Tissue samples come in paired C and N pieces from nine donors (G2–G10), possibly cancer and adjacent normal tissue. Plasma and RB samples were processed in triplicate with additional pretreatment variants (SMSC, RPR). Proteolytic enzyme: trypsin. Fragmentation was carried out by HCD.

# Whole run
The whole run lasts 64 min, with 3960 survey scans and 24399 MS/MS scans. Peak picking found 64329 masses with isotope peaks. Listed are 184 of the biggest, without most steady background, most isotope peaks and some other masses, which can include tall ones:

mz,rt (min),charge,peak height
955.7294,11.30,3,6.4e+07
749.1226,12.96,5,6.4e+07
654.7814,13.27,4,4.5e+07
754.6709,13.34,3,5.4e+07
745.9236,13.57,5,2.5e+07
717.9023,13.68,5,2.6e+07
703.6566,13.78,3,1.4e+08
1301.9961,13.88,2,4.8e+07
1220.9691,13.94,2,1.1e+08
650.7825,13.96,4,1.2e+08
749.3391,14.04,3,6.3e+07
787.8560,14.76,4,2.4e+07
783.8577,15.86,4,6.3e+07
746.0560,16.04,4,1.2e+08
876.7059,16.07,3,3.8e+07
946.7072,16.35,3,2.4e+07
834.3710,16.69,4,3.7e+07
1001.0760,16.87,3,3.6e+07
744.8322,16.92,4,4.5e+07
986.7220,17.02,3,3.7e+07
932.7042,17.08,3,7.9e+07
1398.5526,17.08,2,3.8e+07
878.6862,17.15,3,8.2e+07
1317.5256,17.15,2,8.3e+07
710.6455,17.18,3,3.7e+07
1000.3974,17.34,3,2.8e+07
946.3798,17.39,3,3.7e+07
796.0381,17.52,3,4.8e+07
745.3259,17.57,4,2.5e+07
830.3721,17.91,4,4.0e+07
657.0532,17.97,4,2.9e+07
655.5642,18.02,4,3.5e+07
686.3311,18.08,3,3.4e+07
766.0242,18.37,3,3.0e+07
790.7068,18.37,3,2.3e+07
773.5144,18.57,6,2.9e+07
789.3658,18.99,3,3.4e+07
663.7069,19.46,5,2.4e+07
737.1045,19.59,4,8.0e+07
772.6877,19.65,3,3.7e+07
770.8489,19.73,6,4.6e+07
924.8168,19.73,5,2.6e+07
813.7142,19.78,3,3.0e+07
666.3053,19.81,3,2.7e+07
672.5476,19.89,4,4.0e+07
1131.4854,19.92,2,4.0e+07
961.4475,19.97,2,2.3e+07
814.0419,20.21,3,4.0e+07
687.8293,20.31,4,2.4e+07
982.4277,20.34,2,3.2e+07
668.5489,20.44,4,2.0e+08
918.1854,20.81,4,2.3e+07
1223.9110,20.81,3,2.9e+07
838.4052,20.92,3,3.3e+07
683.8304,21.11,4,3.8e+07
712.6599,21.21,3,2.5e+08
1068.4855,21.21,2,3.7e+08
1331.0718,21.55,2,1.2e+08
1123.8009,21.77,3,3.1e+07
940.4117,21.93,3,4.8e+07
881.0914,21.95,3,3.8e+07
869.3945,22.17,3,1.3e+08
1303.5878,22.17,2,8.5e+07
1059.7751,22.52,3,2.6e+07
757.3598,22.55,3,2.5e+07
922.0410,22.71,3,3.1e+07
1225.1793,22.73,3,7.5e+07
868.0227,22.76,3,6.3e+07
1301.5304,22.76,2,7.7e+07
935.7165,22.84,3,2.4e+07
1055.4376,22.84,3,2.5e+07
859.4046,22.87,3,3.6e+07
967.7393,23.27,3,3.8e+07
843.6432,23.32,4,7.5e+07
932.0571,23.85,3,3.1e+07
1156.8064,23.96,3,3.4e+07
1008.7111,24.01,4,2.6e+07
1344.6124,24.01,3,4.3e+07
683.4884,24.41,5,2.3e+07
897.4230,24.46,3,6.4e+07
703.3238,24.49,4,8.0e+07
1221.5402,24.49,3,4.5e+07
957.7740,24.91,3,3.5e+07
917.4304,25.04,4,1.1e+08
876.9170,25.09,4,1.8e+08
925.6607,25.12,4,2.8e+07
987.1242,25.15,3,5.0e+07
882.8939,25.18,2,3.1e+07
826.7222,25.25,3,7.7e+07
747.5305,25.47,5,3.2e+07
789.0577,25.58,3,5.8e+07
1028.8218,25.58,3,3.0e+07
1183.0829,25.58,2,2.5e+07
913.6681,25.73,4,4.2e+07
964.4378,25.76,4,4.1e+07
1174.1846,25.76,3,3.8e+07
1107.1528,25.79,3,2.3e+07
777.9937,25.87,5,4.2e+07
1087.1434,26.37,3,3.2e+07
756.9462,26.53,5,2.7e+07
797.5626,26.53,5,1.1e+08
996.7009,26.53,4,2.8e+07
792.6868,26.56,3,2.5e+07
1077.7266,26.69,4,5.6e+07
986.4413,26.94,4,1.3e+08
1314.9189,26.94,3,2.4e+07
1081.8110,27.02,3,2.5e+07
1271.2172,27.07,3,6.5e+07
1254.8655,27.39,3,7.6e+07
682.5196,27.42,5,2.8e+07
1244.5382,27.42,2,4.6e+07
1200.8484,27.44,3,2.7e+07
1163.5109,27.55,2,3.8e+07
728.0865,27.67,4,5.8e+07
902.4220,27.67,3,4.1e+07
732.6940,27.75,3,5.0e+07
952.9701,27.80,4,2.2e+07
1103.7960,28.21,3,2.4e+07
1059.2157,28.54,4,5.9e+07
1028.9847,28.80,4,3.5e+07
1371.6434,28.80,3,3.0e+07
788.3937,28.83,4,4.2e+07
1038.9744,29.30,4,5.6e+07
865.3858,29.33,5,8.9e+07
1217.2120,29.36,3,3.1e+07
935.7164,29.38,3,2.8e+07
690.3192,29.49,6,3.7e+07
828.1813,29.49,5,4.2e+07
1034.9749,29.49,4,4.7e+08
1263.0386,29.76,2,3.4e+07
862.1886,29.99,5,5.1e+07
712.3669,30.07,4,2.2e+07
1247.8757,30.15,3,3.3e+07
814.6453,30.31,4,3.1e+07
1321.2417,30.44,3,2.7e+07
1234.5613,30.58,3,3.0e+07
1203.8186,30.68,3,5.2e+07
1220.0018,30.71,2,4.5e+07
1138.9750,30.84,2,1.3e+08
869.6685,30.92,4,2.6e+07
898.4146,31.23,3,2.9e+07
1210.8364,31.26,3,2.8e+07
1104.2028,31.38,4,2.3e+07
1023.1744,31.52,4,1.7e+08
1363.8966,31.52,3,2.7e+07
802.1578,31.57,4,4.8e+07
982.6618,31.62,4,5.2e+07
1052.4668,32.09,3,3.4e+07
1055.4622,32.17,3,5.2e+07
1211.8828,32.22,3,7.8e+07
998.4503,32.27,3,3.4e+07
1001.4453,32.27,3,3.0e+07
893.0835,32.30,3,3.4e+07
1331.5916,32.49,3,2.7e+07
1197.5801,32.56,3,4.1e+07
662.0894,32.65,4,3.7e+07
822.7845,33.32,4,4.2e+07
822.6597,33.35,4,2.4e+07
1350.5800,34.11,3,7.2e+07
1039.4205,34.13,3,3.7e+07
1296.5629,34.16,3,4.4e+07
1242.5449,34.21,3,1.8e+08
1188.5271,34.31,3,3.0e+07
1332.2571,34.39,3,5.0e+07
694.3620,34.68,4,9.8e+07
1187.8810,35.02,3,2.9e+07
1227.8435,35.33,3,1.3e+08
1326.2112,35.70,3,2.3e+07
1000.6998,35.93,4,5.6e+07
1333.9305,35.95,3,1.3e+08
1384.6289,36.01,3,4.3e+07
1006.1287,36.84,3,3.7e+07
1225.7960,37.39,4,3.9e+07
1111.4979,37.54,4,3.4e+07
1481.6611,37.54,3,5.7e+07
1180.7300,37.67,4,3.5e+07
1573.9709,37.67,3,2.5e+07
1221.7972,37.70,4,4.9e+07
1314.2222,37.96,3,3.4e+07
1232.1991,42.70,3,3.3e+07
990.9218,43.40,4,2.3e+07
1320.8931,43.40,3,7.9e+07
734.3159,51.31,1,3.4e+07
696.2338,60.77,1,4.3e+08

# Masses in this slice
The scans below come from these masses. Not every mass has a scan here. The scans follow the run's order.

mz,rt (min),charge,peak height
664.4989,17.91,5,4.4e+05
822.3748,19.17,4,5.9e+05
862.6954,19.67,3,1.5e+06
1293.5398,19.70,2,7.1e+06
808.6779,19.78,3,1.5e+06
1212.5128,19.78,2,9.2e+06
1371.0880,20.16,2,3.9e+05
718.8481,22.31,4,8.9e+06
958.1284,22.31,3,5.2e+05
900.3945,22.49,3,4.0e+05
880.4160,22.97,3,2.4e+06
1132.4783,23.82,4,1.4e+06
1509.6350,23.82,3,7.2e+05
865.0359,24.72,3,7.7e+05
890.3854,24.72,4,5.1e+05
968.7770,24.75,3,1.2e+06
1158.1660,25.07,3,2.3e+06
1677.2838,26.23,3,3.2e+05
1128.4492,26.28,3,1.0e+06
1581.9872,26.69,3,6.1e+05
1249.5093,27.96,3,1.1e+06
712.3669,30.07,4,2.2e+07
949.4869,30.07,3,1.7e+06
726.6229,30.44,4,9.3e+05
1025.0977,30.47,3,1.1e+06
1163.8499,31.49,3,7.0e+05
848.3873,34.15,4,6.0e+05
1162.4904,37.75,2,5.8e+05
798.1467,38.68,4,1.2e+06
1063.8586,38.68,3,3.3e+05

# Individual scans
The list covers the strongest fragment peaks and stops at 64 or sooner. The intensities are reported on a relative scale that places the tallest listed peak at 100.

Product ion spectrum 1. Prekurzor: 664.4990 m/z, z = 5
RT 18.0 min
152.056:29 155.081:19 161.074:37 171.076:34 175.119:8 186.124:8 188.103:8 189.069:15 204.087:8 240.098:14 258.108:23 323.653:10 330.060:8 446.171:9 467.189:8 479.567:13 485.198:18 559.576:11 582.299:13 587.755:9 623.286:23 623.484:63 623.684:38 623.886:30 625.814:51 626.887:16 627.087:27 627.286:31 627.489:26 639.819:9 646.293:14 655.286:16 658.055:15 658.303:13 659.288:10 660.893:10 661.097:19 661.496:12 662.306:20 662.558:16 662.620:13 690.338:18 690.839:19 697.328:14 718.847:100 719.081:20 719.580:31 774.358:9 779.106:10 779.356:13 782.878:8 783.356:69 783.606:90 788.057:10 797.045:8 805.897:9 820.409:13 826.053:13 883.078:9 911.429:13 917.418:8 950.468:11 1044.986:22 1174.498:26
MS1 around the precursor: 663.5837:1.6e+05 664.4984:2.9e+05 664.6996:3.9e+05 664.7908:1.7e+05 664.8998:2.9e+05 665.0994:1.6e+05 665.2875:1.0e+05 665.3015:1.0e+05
Proposed sequence: GMP[Oxidation]GSP[Oxidation]GGP[Oxidation]GSDGKP[Oxidation]GPP[Oxidation]GSQGESGRP[Oxidation]GPP[Oxidation]GPSGPR (40%)
Identified fragments:
175.119	y1
950.468	y10
582.299	y12^2
625.814	y13^2
690.338	y14^2
718.847	y15^2
479.567	y15^3
782.878	y16^2
911.429	y19^2
1044.986	y22^2
797.045	y25^3
826.053	y26^3
626.887	y34^5
189.069	b2
446.171	b5
774.358	y16-NH3^2
161.074	a2
660.893	prec-H2O^5
661.097	prec-NH3^5
240.098	P[Oxidation]GS-H2O internal
258.108	P[Oxidation]GS internal
485.198	P[Oxidation]GSP[Oxidation]GG internal
627.087	y34^5 iso1
627.286	y34^5 iso2
627.489	y34^5 iso3
690.839	y14^2 iso1

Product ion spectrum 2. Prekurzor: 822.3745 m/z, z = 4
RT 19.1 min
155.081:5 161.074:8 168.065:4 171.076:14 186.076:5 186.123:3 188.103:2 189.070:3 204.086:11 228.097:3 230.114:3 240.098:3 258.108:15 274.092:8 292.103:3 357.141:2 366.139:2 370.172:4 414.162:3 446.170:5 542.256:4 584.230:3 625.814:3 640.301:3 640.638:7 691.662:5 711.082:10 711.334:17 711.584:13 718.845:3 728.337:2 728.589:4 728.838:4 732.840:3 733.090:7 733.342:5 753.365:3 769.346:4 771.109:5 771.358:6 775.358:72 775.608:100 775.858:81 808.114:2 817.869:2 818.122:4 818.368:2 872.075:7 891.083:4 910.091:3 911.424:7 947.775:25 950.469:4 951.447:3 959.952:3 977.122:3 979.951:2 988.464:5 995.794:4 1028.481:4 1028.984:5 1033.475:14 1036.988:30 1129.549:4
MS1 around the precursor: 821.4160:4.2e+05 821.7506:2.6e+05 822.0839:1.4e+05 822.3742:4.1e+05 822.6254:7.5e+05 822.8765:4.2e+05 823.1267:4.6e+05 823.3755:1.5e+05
Proposed sequence: GMP[Oxidation]GSP[Oxidation]GGPGSDGKPGPP[Oxidation]GSQGESGRP[Oxidation]GPP[Oxidation]GPSGPR (30%)
Identified fragments:
950.469	y10
625.814	y13^2
718.845	y15^2
911.424	y19^2
959.952	y20^2
640.301	y20^3
988.464	y21^2
1036.988	y22^2
691.662	y22^3
1129.549	y24^2
753.365	y24^3
872.075	y28^3
891.083	y29^3
910.091	y30^3
947.775	y31^3
995.794	y33^3
1033.475	y34^3
775.358	y34^4
808.114	y35^4
189.070	b2
446.170	b5
951.447	y20-NH3^2
979.951	y21-NH3^2
1028.481	y22-NH3^2
161.074	a2
817.869	prec-H2O^4
818.122	prec-NH3^4
228.097	P[Oxidation]GG internal
240.098	P[Oxidation]GS-H2O internal
258.108	P[Oxidation]GS internal
357.141	PGSD internal
414.162	PGSDG internal
542.256	PGSDGK internal
640.638	y20^3 iso1
775.608	y34^4 iso1
775.858	y34^4 iso2
818.368	prec-NH3^4 iso1
1028.984	y22-NH3^2 iso1

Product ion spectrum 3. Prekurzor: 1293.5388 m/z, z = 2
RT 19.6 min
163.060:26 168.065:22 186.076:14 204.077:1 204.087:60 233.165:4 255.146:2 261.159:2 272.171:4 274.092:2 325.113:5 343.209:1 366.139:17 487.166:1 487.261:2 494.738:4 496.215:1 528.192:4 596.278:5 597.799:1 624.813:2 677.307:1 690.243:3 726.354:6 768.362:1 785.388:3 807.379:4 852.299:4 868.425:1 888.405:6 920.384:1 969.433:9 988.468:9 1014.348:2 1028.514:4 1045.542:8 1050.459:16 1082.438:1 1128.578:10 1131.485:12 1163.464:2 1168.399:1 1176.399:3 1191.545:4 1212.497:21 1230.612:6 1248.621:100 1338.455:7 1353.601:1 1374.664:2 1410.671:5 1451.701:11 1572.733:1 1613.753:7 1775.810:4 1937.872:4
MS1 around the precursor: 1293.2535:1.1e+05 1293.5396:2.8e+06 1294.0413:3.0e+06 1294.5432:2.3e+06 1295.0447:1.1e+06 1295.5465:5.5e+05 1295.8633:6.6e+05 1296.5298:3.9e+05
Proposed sequence: FLPSN[Glycan:HexNAc2Hex7]GSAPR (90%)
Identified fragments:
272.171	y2
343.209	y3
487.261	y5
785.388	y8
261.159	b2
255.146	y2-NH3
768.362	y8-NH3
233.165	a2
168.065	HexNAc-2H2O oxonium
186.076	HexNAc-H2O oxonium
204.087	HexNAc oxonium
366.139	HexHexNAc oxonium
528.192	Hex2HexNAc oxonium
624.813	Y1^2
726.354	Y2^2
807.379	Y3^2
888.405	Y4^2
969.433	Y5^2
1045.542	Y0
1248.621	Y1
1451.701	Y2
1613.753	Y3
1775.810	Y4
1937.872	Y5

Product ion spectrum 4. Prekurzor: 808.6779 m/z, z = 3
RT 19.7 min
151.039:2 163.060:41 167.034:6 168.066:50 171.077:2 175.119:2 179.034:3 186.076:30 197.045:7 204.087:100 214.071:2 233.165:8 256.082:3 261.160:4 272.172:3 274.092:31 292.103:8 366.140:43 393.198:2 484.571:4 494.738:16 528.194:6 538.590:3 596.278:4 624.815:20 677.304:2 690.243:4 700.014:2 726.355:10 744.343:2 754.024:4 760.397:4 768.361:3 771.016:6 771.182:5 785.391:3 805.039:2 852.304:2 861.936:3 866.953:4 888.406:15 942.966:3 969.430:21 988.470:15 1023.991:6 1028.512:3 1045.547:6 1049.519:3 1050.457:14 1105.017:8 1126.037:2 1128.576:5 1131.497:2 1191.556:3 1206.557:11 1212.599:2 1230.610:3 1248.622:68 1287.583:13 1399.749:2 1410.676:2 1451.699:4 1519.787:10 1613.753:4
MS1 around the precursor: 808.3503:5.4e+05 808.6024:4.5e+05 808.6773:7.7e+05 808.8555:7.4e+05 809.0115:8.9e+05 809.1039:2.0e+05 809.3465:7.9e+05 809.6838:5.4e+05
Proposed sequence: FLPSNGSAPR with an N-glycan of about 1378 Da, composition not settled (90%)
Identified fragments:
175.119	y1
272.172	y2
785.391	y8
393.198	y8^2
261.160	b2
768.361	y8-NH3
233.165	a2
168.066	HexNAc-2H2O oxonium
186.076	HexNAc-H2O oxonium
204.087	HexNAc oxonium
366.140	HexHexNAc oxonium
484.571	Y2^3
528.194	Hex2HexNAc oxonium
538.590	Y3^3
624.815	Y1^2
726.355	Y2^2
888.406	Y4^2
969.430	Y5^2
1045.547	Y0
1248.622	Y1
1451.699	Y2
1613.753	Y3

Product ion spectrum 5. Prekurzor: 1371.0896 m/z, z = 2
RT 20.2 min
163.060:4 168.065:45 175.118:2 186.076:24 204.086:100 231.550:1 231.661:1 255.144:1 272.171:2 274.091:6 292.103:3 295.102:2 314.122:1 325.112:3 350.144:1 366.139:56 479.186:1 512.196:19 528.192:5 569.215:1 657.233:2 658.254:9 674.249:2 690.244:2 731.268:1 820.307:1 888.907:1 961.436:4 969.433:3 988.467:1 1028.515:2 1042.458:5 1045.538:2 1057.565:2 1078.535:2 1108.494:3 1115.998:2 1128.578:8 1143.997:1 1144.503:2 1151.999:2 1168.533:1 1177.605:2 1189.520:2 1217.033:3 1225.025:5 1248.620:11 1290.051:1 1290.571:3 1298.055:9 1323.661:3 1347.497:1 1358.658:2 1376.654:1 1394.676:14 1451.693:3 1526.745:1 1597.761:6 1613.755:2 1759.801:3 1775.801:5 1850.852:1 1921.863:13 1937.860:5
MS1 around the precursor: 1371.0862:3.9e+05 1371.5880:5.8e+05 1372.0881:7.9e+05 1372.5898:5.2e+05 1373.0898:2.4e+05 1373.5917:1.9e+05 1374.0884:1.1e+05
Proposed sequence: FLPSNGSAPR plus an N-glycan near 1696 Da; its composition is open (90%)
Identified fragments:
175.118	y1
272.171	y2
255.144	y2-NH3
168.065	HexNAc-2H2O oxonium
186.076	HexNAc-H2O oxonium
204.086	HexNAc oxonium
366.139	HexHexNAc oxonium
512.196	HexHexNAcFuc oxonium
528.192	Hex2HexNAc oxonium
969.433	Y5^2
1045.538	Y0
1248.620	Y1
1394.676	Y1+Fuc
1451.693	Y2
1597.761	Y2+Fuc
1613.755	Y3
1775.801	Y4
1937.860	Y5

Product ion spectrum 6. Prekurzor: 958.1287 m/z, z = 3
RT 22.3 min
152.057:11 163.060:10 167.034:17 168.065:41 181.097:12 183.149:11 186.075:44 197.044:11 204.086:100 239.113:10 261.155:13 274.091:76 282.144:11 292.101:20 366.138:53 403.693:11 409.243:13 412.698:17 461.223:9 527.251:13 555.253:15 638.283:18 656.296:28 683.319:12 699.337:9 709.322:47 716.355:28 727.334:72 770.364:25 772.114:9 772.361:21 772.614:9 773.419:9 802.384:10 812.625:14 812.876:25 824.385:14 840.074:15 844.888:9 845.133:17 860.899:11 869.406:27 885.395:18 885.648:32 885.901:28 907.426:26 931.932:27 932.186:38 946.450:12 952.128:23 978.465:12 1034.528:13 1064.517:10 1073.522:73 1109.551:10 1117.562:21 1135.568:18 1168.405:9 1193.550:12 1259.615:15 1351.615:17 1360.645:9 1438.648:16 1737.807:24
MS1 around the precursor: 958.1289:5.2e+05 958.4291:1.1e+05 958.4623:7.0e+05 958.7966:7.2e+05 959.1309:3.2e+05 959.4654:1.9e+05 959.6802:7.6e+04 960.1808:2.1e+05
Proposed sequence: ATGSTHTAPPITPTTSGTSQAHSSFSTNK (99%)
Identified fragments:
261.155	y2
770.364	y7
907.426	y8
978.465	y9
1193.550	y11
1351.615	y13
1438.648	y14
1737.807	y17
869.406	y17^2
1073.522	y21^2
555.253	b6
656.296	b7
727.334	b8
824.385	b9
412.698	b9^2
461.223	b10^2
1034.528	b11
1135.568	b12
860.899	y17-NH3^2
1064.517	y21-H2O^2
638.283	b7-H2O
709.322	b8-H2O
403.693	b9-H2O^2
1117.562	b12-H2O
699.337	a8
952.128	prec-H2O^3
239.113	TH internal
409.243	PPIT internal

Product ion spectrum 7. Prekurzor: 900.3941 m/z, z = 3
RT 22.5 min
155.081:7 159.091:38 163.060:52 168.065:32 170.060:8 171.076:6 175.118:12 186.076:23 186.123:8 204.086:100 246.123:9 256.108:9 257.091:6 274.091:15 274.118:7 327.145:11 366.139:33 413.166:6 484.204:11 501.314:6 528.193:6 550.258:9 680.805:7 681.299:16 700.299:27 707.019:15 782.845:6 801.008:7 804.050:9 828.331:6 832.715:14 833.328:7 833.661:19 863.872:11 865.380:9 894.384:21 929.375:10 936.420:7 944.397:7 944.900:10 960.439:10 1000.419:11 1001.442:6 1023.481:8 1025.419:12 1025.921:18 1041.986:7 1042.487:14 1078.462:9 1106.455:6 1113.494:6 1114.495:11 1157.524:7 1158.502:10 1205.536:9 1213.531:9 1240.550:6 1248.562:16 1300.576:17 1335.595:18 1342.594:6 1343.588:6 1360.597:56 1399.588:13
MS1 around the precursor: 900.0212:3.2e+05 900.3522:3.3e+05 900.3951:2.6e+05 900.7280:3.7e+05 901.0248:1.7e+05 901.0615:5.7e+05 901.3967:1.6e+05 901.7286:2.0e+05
Proposed sequence: WSAEASGKPSPSDPGSGTATM[Oxidation]MNSSSR (85%)
Identified fragments:
175.118	y1
550.258	y5
681.299	y6
828.331	y7
929.375	y8
1000.419	y9
1158.502	y11
1399.588	y14
700.299	y14^2
1113.494	y23^2
1213.531	y25^2
274.118	b2
1300.576	b13
936.420	b20^2
865.380	y8-CH4SO
1335.595	y14-CH4SO
256.108	b2-H2O
327.145	b3-H2O
246.123	a2
894.384	prec-H2O^3
484.204	PSPSD internal
159.091	W immonium

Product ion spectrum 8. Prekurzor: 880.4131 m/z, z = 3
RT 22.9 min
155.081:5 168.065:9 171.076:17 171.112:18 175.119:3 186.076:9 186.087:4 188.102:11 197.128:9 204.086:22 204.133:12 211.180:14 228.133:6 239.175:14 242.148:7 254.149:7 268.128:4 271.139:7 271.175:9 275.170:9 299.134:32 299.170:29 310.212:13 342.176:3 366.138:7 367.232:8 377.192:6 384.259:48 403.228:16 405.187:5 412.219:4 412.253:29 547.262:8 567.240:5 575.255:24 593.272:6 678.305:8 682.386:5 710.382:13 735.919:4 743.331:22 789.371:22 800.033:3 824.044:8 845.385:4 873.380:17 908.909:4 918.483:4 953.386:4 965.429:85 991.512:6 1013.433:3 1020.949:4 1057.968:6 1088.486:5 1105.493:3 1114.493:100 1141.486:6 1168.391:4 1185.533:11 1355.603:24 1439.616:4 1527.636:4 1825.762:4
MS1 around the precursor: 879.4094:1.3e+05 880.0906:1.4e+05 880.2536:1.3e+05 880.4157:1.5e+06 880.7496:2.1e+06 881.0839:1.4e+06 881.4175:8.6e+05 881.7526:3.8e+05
Proposed sequence: GLAGLP[Oxidation]GQP[Oxidation]GPP[Oxidation]GHP[Oxidation]GPP[Oxidation]GEP[Oxidation]GTDGAAGK (70%)
Identified fragments:
204.133	y2
275.170	y3
403.228	y5
789.371	y9
1088.486	y12
1185.533	y13
593.272	y13^2
1355.603	y15
678.305	y15^2
908.909	y20^2
965.429	y21^2
1057.968	y23^2
1114.493	y24^2
800.033	y26^3
171.112	b2
242.148	b3
299.170	b4
412.253	b5
710.382	b8
1020.949	y22-NH3^2
1105.493	y24-H2O^2
271.175	a4
384.259	a5
682.386	a8
155.081	GP internal
171.076	P[Oxidation]G internal
186.087	GQ internal
268.128	P[Oxidation]GP internal
299.134	P[Oxidation]GQ internal
405.187	PP[Oxidation]GH internal
412.219	LP[Oxidation]GQ internal
567.240	P[Oxidation]GPP[Oxidation]GE internal
575.255	P[Oxidation]GPP[Oxidation]GH internal

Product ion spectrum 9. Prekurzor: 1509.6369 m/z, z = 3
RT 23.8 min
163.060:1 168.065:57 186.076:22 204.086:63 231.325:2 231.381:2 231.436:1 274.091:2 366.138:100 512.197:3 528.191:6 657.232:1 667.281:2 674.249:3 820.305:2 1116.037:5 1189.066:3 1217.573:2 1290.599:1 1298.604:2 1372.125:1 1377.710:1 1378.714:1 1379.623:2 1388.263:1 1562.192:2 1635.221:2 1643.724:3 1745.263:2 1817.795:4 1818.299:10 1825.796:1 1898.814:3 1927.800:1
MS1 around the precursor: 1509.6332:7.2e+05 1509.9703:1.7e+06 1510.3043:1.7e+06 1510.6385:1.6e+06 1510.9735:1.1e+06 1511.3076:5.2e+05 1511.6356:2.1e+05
Proposed sequence: unknown

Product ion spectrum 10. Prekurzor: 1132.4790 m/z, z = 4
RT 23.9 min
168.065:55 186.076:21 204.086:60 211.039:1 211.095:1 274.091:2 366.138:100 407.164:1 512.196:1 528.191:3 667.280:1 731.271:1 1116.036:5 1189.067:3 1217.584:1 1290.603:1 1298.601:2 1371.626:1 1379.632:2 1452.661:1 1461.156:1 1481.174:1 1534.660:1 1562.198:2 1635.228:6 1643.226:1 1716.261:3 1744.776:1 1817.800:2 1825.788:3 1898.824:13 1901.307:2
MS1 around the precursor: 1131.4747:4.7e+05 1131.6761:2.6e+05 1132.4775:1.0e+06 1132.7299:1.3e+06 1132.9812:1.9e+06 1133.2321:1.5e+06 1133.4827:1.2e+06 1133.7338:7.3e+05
Proposed sequence: no peptide assigned

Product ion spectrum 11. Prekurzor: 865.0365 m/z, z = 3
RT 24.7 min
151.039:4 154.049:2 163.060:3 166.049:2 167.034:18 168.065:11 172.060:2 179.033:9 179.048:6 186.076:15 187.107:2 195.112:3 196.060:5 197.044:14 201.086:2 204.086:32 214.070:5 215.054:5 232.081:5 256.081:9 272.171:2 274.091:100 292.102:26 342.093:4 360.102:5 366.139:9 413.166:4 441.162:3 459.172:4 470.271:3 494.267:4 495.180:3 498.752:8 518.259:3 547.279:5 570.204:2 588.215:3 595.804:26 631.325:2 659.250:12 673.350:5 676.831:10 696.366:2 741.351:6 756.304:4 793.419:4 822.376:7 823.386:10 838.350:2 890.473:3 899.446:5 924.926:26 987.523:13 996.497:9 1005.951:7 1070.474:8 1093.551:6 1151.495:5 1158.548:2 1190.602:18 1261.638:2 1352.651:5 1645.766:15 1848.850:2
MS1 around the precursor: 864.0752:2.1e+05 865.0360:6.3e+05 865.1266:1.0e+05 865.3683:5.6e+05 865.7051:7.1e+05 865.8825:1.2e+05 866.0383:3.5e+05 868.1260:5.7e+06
Proposed sequence: EDDVEAPPPPEPT[Glycan:O-HexNAc1Hex1NeuAc2]PR (90%)
Identified fragments:
272.171	y2
470.271	y4
696.366	y6
793.419	y7
890.473	y8
987.523	y9
494.267	y9^2
360.102	b3
459.172	b4
588.215	b5
659.250	b6
756.304	b7
342.093	b3-H2O
441.162	b4-H2O
570.204	b5-H2O
168.065	HexNAc-2H2O oxonium
186.076	HexNAc-H2O oxonium
204.086	HexNAc oxonium
274.091	NeuAc-H2O oxonium
292.102	NeuAc oxonium
366.139	HexHexNAc oxonium
823.386	Y0^2
924.926	Y1^2
1645.766	Y0
1848.850	Y1
195.112	PP internal
201.086	EA internal
518.259	PPPPE internal

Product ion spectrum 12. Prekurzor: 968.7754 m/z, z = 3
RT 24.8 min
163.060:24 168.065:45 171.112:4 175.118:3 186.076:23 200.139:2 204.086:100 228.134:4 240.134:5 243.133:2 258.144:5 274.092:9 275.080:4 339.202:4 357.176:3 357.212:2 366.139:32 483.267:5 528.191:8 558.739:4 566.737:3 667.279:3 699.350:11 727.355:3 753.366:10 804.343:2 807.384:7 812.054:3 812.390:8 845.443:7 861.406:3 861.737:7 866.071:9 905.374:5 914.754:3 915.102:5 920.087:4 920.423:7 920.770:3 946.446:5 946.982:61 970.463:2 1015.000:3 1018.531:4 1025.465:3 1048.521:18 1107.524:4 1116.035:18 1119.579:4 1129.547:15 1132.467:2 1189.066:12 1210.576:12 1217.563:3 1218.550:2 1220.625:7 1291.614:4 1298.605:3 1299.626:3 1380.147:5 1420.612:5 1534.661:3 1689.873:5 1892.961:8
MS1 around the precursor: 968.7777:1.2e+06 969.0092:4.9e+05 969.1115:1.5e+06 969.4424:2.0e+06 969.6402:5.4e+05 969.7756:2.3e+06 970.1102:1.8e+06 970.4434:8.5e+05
Proposed sequence: VASVININPNTTHSTGSC[Carbamidomethyl]R with an N-glycan of about 876 Da, composition not settled (90%)
Identified fragments:
175.118	y1
667.279	y6
804.343	y7
171.112	b2
258.144	b3
357.212	b4
240.134	b3-H2O
339.202	b4-H2O
168.065	HexNAc-2H2O oxonium
186.076	HexNAc-H2O oxonium
204.086	HexNAc oxonium
366.139	HexHexNAc oxonium
528.191	Hex2HexNAc oxonium
812.054	Y2^3
866.071	Y3^3
920.087	Y4^3
1116.035	Y1^2
1189.066	Y1+Fuc^2
1298.605	Y3^2
200.139	IN-CO internal
228.134	IN internal
812.390	Y2^3 iso1
920.423	Y4^3 iso1

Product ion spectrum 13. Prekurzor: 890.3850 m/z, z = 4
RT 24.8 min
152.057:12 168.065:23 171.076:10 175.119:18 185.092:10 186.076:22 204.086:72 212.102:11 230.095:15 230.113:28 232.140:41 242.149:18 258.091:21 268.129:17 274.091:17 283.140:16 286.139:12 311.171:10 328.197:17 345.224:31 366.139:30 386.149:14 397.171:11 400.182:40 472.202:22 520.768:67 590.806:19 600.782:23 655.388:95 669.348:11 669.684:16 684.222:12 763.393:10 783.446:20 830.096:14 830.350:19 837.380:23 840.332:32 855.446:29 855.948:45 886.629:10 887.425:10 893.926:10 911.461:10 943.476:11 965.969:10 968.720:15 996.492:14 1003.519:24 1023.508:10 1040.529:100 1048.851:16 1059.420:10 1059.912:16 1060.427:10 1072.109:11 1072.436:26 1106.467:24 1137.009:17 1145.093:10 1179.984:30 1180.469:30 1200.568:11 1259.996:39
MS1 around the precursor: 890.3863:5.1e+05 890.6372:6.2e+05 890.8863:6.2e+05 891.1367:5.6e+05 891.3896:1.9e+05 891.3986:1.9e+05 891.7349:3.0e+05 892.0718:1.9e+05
Proposed sequence: GALPC[Carbamidomethyl]EC[Carbamidomethyl]HPTGATGPHC[Carbamidomethyl]SPEGGQC[Carbamidomethyl]PC[Carbamidomethyl]QPNVIGR (90%)
Identified fragments:
175.119	y1
232.140	y2
345.224	y3
655.388	y6
328.197	y6^2
783.446	y7
943.476	y8
1040.529	y9
520.768	y9^2
1200.568	y10
600.782	y10^2
1106.467	y30^3
830.096	y30^4
242.149	b3
1179.984	b23^2
1259.996	b24^2
840.332	b24^3
968.720	b27^3
1072.109	b30^3
1023.508	y9-NH3
185.092	SP internal
212.102	PN internal
230.095	PC[Carbamidomethyl]-CO internal
230.113	TGA internal
258.091	PC[Carbamidomethyl] internal
311.171	PNV internal
386.149	QC[Carbamidomethyl]P internal
684.222	PC[Carbamidomethyl]EC[Carbamidomethyl]H internal
830.350	y30^4 iso1
1072.436	b30^3 iso1

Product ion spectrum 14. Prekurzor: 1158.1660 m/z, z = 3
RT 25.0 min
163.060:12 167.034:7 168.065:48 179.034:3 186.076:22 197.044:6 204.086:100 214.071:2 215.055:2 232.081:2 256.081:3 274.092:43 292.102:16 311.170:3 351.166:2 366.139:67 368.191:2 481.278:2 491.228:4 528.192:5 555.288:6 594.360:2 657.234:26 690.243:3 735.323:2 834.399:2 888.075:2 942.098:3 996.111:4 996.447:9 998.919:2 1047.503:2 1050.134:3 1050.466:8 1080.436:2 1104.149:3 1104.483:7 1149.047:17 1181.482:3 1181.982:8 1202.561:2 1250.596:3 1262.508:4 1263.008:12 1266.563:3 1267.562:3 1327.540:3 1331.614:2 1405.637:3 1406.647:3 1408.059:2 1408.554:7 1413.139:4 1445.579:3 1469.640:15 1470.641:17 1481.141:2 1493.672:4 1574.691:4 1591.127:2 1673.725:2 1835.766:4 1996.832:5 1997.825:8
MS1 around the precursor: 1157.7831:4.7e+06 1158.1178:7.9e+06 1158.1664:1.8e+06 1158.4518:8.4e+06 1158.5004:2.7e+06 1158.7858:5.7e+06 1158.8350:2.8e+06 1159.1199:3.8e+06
Proposed sequence: NPVGLIGAENATGETDPSHSK plus an N-glycan near 1378 Da; its composition is open (90%)
Identified fragments:
555.288	y5
311.170	b3
368.191	b4
481.278	b5
594.360	b6
351.166	b4-NH3
168.065	HexNAc-2H2O oxonium
186.076	HexNAc-H2O oxonium
204.086	HexNAc oxonium
366.139	HexHexNAc oxonium
528.192	Hex2HexNAc oxonium
888.075	Y3^3
942.098	Y4^3
996.111	Y5^3
1047.503	Y0^2
1149.047	Y1^2
1250.596	Y2^2
1331.614	Y3^2
1493.672	Y5^2
996.447	Y5^3 iso1

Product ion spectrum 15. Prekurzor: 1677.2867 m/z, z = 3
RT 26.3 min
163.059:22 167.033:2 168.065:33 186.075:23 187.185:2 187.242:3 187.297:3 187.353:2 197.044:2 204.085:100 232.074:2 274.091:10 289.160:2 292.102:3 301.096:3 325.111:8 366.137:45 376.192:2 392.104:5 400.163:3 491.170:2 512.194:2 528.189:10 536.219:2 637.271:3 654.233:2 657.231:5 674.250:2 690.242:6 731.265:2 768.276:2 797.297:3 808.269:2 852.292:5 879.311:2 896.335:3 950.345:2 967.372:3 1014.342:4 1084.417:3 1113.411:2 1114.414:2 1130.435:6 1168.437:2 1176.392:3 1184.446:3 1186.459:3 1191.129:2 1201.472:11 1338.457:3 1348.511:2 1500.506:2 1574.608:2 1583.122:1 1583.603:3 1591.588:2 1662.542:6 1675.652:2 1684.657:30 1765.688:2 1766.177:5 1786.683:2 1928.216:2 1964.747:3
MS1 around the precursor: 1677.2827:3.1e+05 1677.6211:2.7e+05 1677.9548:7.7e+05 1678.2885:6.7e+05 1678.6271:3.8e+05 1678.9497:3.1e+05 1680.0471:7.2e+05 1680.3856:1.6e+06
Proposed sequence: C[Carbamidomethyl]AC[Carbamidomethyl]VYNGAAYAPGATYSTDC[Carbamidomethyl]TNC[Carbamidomethyl]TC[Carbamidomethyl]SGGR, glycosylated (about 1865 Da of glycan, composition uncertain) (90%)
Identified fragments:
289.160	y3
376.192	y4
536.219	y5
637.271	y6
797.297	y7
1964.747	y18
232.074	b2
392.104	b3
491.170	b4
654.233	b5
768.276	b6
896.335	b8
967.372	b9
1130.435	b10
1201.472	b11
808.269	b7-NH3
879.311	b8-NH3
950.345	b9-NH3
1113.411	b10-NH3
1184.446	b11-NH3
168.065	HexNAc-2H2O oxonium
186.075	HexNAc-H2O oxonium
204.085	HexNAc oxonium
366.137	HexHexNAc oxonium
528.189	Hex2HexNAc oxonium
1191.129	Y2^3
1684.657	Y1^2
1114.414	b10-NH3 iso1

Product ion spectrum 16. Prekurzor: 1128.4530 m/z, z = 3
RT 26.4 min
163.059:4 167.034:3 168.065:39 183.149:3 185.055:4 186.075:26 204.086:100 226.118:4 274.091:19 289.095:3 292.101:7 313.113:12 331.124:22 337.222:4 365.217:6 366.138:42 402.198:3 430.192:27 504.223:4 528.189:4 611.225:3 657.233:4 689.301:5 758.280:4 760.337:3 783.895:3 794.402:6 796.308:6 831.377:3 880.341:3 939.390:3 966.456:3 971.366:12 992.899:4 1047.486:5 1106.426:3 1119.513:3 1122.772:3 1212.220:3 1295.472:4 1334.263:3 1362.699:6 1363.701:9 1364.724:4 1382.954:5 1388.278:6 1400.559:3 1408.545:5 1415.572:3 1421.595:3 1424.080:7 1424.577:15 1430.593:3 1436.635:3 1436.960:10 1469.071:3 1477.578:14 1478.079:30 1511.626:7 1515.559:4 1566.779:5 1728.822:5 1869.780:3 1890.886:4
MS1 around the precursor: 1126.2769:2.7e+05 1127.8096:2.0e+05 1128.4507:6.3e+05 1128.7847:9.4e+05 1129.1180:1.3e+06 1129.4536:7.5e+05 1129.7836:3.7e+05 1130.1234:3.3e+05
Proposed sequence: unidentified

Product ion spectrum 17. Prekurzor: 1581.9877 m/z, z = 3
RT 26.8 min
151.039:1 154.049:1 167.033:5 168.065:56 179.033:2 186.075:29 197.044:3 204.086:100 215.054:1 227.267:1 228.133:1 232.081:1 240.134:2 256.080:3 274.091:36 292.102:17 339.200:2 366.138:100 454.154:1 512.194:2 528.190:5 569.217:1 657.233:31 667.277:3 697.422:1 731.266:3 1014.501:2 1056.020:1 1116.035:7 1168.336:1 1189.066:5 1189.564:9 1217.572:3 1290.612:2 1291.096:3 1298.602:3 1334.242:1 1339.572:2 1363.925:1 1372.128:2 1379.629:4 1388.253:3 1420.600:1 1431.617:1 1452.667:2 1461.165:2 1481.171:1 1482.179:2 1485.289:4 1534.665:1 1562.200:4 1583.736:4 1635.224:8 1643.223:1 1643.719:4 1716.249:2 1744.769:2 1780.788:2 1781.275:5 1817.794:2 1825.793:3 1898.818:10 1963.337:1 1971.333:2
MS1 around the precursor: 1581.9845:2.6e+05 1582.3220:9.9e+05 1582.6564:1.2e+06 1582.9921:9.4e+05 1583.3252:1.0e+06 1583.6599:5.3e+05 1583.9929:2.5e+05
Proposed sequence: no reliable match

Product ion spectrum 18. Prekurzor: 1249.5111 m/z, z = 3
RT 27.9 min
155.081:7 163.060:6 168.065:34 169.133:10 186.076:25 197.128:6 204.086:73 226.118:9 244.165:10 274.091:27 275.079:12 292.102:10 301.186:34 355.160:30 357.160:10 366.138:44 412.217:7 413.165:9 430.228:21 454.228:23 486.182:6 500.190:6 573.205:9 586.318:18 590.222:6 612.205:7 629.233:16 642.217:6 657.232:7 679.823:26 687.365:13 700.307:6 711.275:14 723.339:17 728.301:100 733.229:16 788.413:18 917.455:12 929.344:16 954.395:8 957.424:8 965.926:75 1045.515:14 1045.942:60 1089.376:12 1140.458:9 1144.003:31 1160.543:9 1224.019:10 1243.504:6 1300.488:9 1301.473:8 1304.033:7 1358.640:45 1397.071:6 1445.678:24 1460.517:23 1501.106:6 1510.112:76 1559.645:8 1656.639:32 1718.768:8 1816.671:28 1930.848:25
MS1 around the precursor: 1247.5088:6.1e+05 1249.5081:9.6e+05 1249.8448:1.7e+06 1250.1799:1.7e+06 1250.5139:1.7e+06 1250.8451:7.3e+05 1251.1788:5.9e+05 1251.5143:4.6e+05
Proposed sequence: NC[Carbamidomethyl]PGAEVPEGEC[Carbamidomethyl]C[Carbamidomethyl]PVC[Carbamidomethyl]PDGSESPTDQETTGVEGPK (99%)
Identified fragments:
244.165	y2
301.186	y3
430.228	y4
586.318	y6
687.365	y7
788.413	y8
917.455	y9
1045.515	y10
1160.543	y11
1358.640	y13
679.823	y13^2
1445.678	y14
723.339	y14^2
1718.768	y17
1930.848	y19
965.926	y19^2
1045.942	y20^2
1144.003	y22^2
1224.019	y23^2
1304.033	y24^2
1397.071	y26^2
1510.112	y28^2
1559.645	y29^2
275.079	b2
500.190	b5
629.233	b6
728.301	b7
954.395	b9
1140.458	b11
1300.488	b12
1460.517	b13
1656.639	b15
1816.671	b16
412.217	y4-H2O
1501.106	y28-H2O^2
612.205	b6-NH3
711.275	b7-NH3
700.307	a7
1243.504	prec-H2O^3
155.081	PG internal
169.133	VP-CO internal
197.128	VP internal
226.118	PGA internal
355.160	PGAE internal
357.160	C[Carbamidomethyl]PV internal
413.165	PEGE internal
454.228	PGAEV internal
486.182	PDGSE internal
733.229	PEGEC[Carbamidomethyl]C[Carbamidomethyl] internal

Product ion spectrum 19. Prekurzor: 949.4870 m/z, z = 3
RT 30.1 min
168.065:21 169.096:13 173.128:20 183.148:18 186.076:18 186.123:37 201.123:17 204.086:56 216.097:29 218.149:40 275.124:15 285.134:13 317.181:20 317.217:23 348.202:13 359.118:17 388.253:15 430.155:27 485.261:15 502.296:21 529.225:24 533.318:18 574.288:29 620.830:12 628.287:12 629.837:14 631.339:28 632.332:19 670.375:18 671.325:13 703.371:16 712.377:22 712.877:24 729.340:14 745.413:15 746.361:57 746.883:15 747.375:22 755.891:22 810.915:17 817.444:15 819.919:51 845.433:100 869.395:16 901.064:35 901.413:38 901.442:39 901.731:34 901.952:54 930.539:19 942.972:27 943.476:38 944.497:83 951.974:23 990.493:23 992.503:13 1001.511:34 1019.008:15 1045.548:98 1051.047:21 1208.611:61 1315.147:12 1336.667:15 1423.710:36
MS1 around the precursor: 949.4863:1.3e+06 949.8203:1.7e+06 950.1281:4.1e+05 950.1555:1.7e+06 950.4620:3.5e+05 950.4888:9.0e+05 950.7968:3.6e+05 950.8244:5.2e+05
Proposed sequence: GKPIHHFLGTSTFSQYTVVDENAVAK (99%)
Identified fragments:
218.149	y2
317.217	y3
388.253	y4
502.296	y5
631.339	y6
746.361	y7
845.433	y8
944.497	y9
1045.548	y10
1208.611	y11
1336.667	y12
1423.710	y13
186.123	b2
533.318	b5
670.375	b6
817.444	b7
712.377	b13^2
755.891	b14^2
819.919	b15^2
951.974	b17^2
1001.511	b18^2
1051.047	b19^2
1315.147	b24^2
201.123	y2-NH3
729.340	y7-NH3
169.096	b2-NH3
629.837	b12-H2O^2
703.371	b13-H2O^2
746.883	b14-H2O^2
747.375	b14-NH3^2
810.915	b15-H2O^2
942.972	b17-H2O^2
992.503	b18-H2O^2
943.476	prec-H2O^3
216.097	SQ internal
275.124	HH internal
285.134	HF internal
348.202	PIH internal
359.118	DEN internal
430.155	DENA internal
485.261	PIHH internal
632.332	PIHHF internal
745.413	PIHHFL internal
712.877	b13^2 iso1

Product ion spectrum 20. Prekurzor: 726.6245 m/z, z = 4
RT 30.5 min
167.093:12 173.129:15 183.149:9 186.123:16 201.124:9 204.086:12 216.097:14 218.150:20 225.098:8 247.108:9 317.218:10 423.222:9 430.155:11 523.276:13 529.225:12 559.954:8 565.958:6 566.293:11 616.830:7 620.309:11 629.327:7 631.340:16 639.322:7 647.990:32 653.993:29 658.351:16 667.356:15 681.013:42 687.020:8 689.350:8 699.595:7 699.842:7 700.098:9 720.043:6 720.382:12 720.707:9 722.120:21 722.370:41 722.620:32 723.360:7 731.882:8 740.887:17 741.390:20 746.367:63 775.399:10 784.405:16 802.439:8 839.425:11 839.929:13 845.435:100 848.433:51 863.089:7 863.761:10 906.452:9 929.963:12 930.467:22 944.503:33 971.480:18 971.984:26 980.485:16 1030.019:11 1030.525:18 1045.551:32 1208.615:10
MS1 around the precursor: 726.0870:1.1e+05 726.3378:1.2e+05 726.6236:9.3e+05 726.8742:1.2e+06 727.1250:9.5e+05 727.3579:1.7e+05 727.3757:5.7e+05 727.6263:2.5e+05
Proposed sequence: GKPIH[Carbamidomethyl]HFLGTSTFSQYTVVDENAVAK (35%); alternatively GKPIHH[Carbamidomethyl]FLGTSTFSQYTVVDENAVAK (35%)
Identified fragments for the leading candidate:
218.150	y2
317.218	y3
631.340	y6
746.367	y7
845.435	y8
423.222	y8^2
944.503	y9
1045.551	y10
523.276	y10^2
1208.615	y11
186.123	b2
616.830	b11^2
667.356	b12^2
740.887	b13^2
784.405	b14^2
848.433	b15^2
565.958	b15^3
929.963	b16^2
620.309	b16^3
980.485	b17^2
653.993	b17^3
1030.019	b18^2
687.020	b18^3
720.043	b19^3
863.089	b23^3
201.124	y2-NH3
658.351	b12-H2O^2
731.882	b13-H2O^2
775.399	b14-H2O^2
971.480	b17-H2O^2
722.120	prec-H2O^4
722.370	prec-NH3^4
216.097	SQ internal
430.155	DENA internal
689.350	PIH[Carbamidomethyl]HF internal
802.439	PIH[Carbamidomethyl]HFL internal
566.293	b15^3 iso1
720.382	b19^3 iso1
722.620	prec-NH3^4 iso1
741.390	b13^2 iso1
930.467	b16^2 iso1
971.984	b17-H2O^2 iso1
1030.525	b18^2 iso1

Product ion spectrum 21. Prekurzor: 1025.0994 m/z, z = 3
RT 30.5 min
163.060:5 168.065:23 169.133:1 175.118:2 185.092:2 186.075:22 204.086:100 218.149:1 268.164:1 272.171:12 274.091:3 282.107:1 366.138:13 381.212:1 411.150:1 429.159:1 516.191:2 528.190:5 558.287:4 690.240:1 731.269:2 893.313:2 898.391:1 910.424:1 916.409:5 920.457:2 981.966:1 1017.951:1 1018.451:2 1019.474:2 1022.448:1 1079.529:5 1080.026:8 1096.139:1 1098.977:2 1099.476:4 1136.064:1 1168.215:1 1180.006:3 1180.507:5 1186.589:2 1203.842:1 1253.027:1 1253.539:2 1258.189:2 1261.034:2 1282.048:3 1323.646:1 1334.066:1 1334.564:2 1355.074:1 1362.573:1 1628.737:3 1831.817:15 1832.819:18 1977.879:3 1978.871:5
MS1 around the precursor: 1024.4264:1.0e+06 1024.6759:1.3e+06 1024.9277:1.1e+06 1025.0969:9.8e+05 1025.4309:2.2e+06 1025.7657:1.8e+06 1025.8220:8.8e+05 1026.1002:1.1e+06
Proposed sequence: VDLEDFEN[Glycan:HexNAc4Hex3Fuc1]NTAYAK (90%)
Identified fragments:
218.149	y2
381.212	y3
910.424	y8
168.065	HexNAc-2H2O oxonium
186.075	HexNAc-H2O oxonium
204.086	HexNAc oxonium
366.138	HexHexNAc oxonium
528.190	Hex2HexNAc oxonium
916.409	Y1^2
1017.951	Y2^2
1098.977	Y3^2
1180.006	Y4^2
1261.034	Y5^2
1628.737	Y0
1831.817	Y1
1977.879	Y1+Fuc
1018.451	Y2^2 iso1
1099.476	Y3^2 iso1
1180.507	Y4^2 iso1
1832.819	Y1 iso1
1978.871	Y1+Fuc iso1

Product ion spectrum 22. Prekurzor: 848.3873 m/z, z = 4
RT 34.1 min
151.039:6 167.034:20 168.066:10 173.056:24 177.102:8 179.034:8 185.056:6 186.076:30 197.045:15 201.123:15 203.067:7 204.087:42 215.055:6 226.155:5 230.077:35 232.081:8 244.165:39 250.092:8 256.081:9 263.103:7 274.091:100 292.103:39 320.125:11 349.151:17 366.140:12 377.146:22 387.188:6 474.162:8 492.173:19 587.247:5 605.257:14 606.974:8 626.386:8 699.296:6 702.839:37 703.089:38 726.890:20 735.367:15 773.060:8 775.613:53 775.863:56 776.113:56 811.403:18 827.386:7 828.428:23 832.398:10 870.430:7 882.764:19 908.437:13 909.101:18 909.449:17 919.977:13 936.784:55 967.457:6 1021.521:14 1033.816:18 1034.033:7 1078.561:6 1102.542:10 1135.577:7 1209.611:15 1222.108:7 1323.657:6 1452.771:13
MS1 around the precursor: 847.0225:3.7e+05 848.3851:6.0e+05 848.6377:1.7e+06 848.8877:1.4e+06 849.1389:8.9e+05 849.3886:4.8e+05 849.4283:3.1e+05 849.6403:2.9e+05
Proposed sequence: unassigned

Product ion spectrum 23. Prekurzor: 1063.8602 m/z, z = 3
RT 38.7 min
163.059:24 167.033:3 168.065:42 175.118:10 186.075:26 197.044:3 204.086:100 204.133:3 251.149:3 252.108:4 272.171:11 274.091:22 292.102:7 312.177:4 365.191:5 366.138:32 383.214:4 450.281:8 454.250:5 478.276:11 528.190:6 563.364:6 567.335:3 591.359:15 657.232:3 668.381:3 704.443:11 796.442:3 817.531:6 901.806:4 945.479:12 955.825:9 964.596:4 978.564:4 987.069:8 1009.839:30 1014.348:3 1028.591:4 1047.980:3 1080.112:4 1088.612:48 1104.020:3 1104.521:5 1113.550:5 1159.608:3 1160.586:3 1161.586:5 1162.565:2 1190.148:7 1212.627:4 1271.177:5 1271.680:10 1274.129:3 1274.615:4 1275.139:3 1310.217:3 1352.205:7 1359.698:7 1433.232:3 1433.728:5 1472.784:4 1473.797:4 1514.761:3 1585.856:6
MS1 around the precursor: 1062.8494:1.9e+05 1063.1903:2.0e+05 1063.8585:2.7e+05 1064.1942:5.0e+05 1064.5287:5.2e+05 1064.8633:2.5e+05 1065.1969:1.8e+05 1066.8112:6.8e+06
Proposed sequence: ILNHLLLFVNQTLAAHR with an N-glycan of about 1216 Da, composition not settled (90%)
Identified fragments:
175.118	y1
312.177	y2
383.214	y3
454.250	y4
567.335	y5
668.381	y6
796.442	y7
478.276	b4
591.359	b5
704.443	b6
817.531	b7
964.596	b8
450.281	a4
563.364	a5
168.065	HexNAc-2H2O oxonium
186.075	HexNAc-H2O oxonium
204.086	HexNAc oxonium
366.138	HexHexNAc oxonium
528.190	Hex2HexNAc oxonium
901.806	Y4^3
955.825	Y5^3
987.069	Y0^2
1088.612	Y1^2
1190.148	Y2^2
1271.177	Y3^2
1352.205	Y4^2
1433.232	Y5^2
251.149	HL internal
252.108	NH internal
365.191	LNH internal
1271.680	Y3^2 iso1
1433.728	Y5^2 iso1

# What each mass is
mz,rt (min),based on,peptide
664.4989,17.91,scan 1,GMP[Oxidation]GSP[Oxidation]GGP[Oxidation]GSDGKP[Oxidation]GPP[Oxidation]GSQGESGRP[Oxidation]GPP[Oxidation]GPSGPR (only a guess)
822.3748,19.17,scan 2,GMP[Oxidation]GSP[Oxidation]GGPGSDGKPGPP[Oxidation]GSQGESGRP[Oxidation]GPP[Oxidation]GPSGPR (only a guess)
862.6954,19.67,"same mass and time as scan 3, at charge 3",FLPSN[Glycan:HexNAc2Hex7]GSAPR
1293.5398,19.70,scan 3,FLPSN[Glycan:HexNAc2Hex7]GSAPR
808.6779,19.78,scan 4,FLPSNGSAPR carrying about 1378 Da of N-glycan of unsettled composition
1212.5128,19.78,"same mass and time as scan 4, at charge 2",FLPSNGSAPR plus an N-glycan near 1378 Da; its composition is open
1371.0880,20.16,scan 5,FLPSNGSAPR carrying about 1696 Da of N-glycan of unsettled composition
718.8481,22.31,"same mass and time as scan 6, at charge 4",ATGSTHTAPPITPTTSGTSQAHSSFSTNK
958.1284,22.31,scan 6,ATGSTHTAPPITPTTSGTSQAHSSFSTNK
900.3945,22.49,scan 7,WSAEASGKPSPSDPGSGTATM[Oxidation]MNSSSR
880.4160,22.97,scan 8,GLAGLP[Oxidation]GQP[Oxidation]GPP[Oxidation]GHP[Oxidation]GPP[Oxidation]GEP[Oxidation]GTDGAAGK (uncertain)
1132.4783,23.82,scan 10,unlabelled
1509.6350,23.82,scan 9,unlabelled
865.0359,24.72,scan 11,EDDVEAPPPPEPT[Glycan:O-HexNAc1Hex1NeuAc2]PR
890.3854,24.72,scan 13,GALPC[Carbamidomethyl]EC[Carbamidomethyl]HPTGATGPHC[Carbamidomethyl]SPEGGQC[Carbamidomethyl]PC[Carbamidomethyl]QPNVIGR
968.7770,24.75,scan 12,"VASVININPNTTHSTGSC[Carbamidomethyl]R, glycosylated (about 876 Da of glycan, composition uncertain)"
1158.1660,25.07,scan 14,NPVGLIGAENATGETDPSHSK carrying about 1378 Da of N-glycan of unsettled composition
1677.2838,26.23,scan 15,"C[Carbamidomethyl]AC[Carbamidomethyl]VYNGAAYAPGATYSTDC[Carbamidomethyl]TNC[Carbamidomethyl]TC[Carbamidomethyl]SGGR with an N-glycan of about 1865 Da, composition not settled"
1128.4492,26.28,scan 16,unlabelled
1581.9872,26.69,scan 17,unlabelled
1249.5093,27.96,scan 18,NC[Carbamidomethyl]PGAEVPEGEC[Carbamidomethyl]C[Carbamidomethyl]PVC[Carbamidomethyl]PDGSESPTDQETTGVEGPK
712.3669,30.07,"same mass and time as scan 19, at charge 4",GKPIHHFLGTSTFSQYTVVDENAVAK
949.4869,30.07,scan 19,GKPIHHFLGTSTFSQYTVVDENAVAK
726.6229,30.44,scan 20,GKPIH[Carbamidomethyl]HFLGTSTFSQYTVVDENAVAK (only a guess)
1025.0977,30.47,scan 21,VDLEDFEN[Glycan:HexNAc4Hex3Fuc1]NTAYAK
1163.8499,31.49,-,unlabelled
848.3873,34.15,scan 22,unlabelled
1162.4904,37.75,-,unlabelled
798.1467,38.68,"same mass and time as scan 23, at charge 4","ILNHLLLFVNQTLAAHR, glycosylated (about 1216 Da of glycan, composition uncertain)"
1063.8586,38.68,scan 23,"ILNHLLLFVNQTLAAHR, glycosylated (about 1216 Da of glycan, composition uncertain)"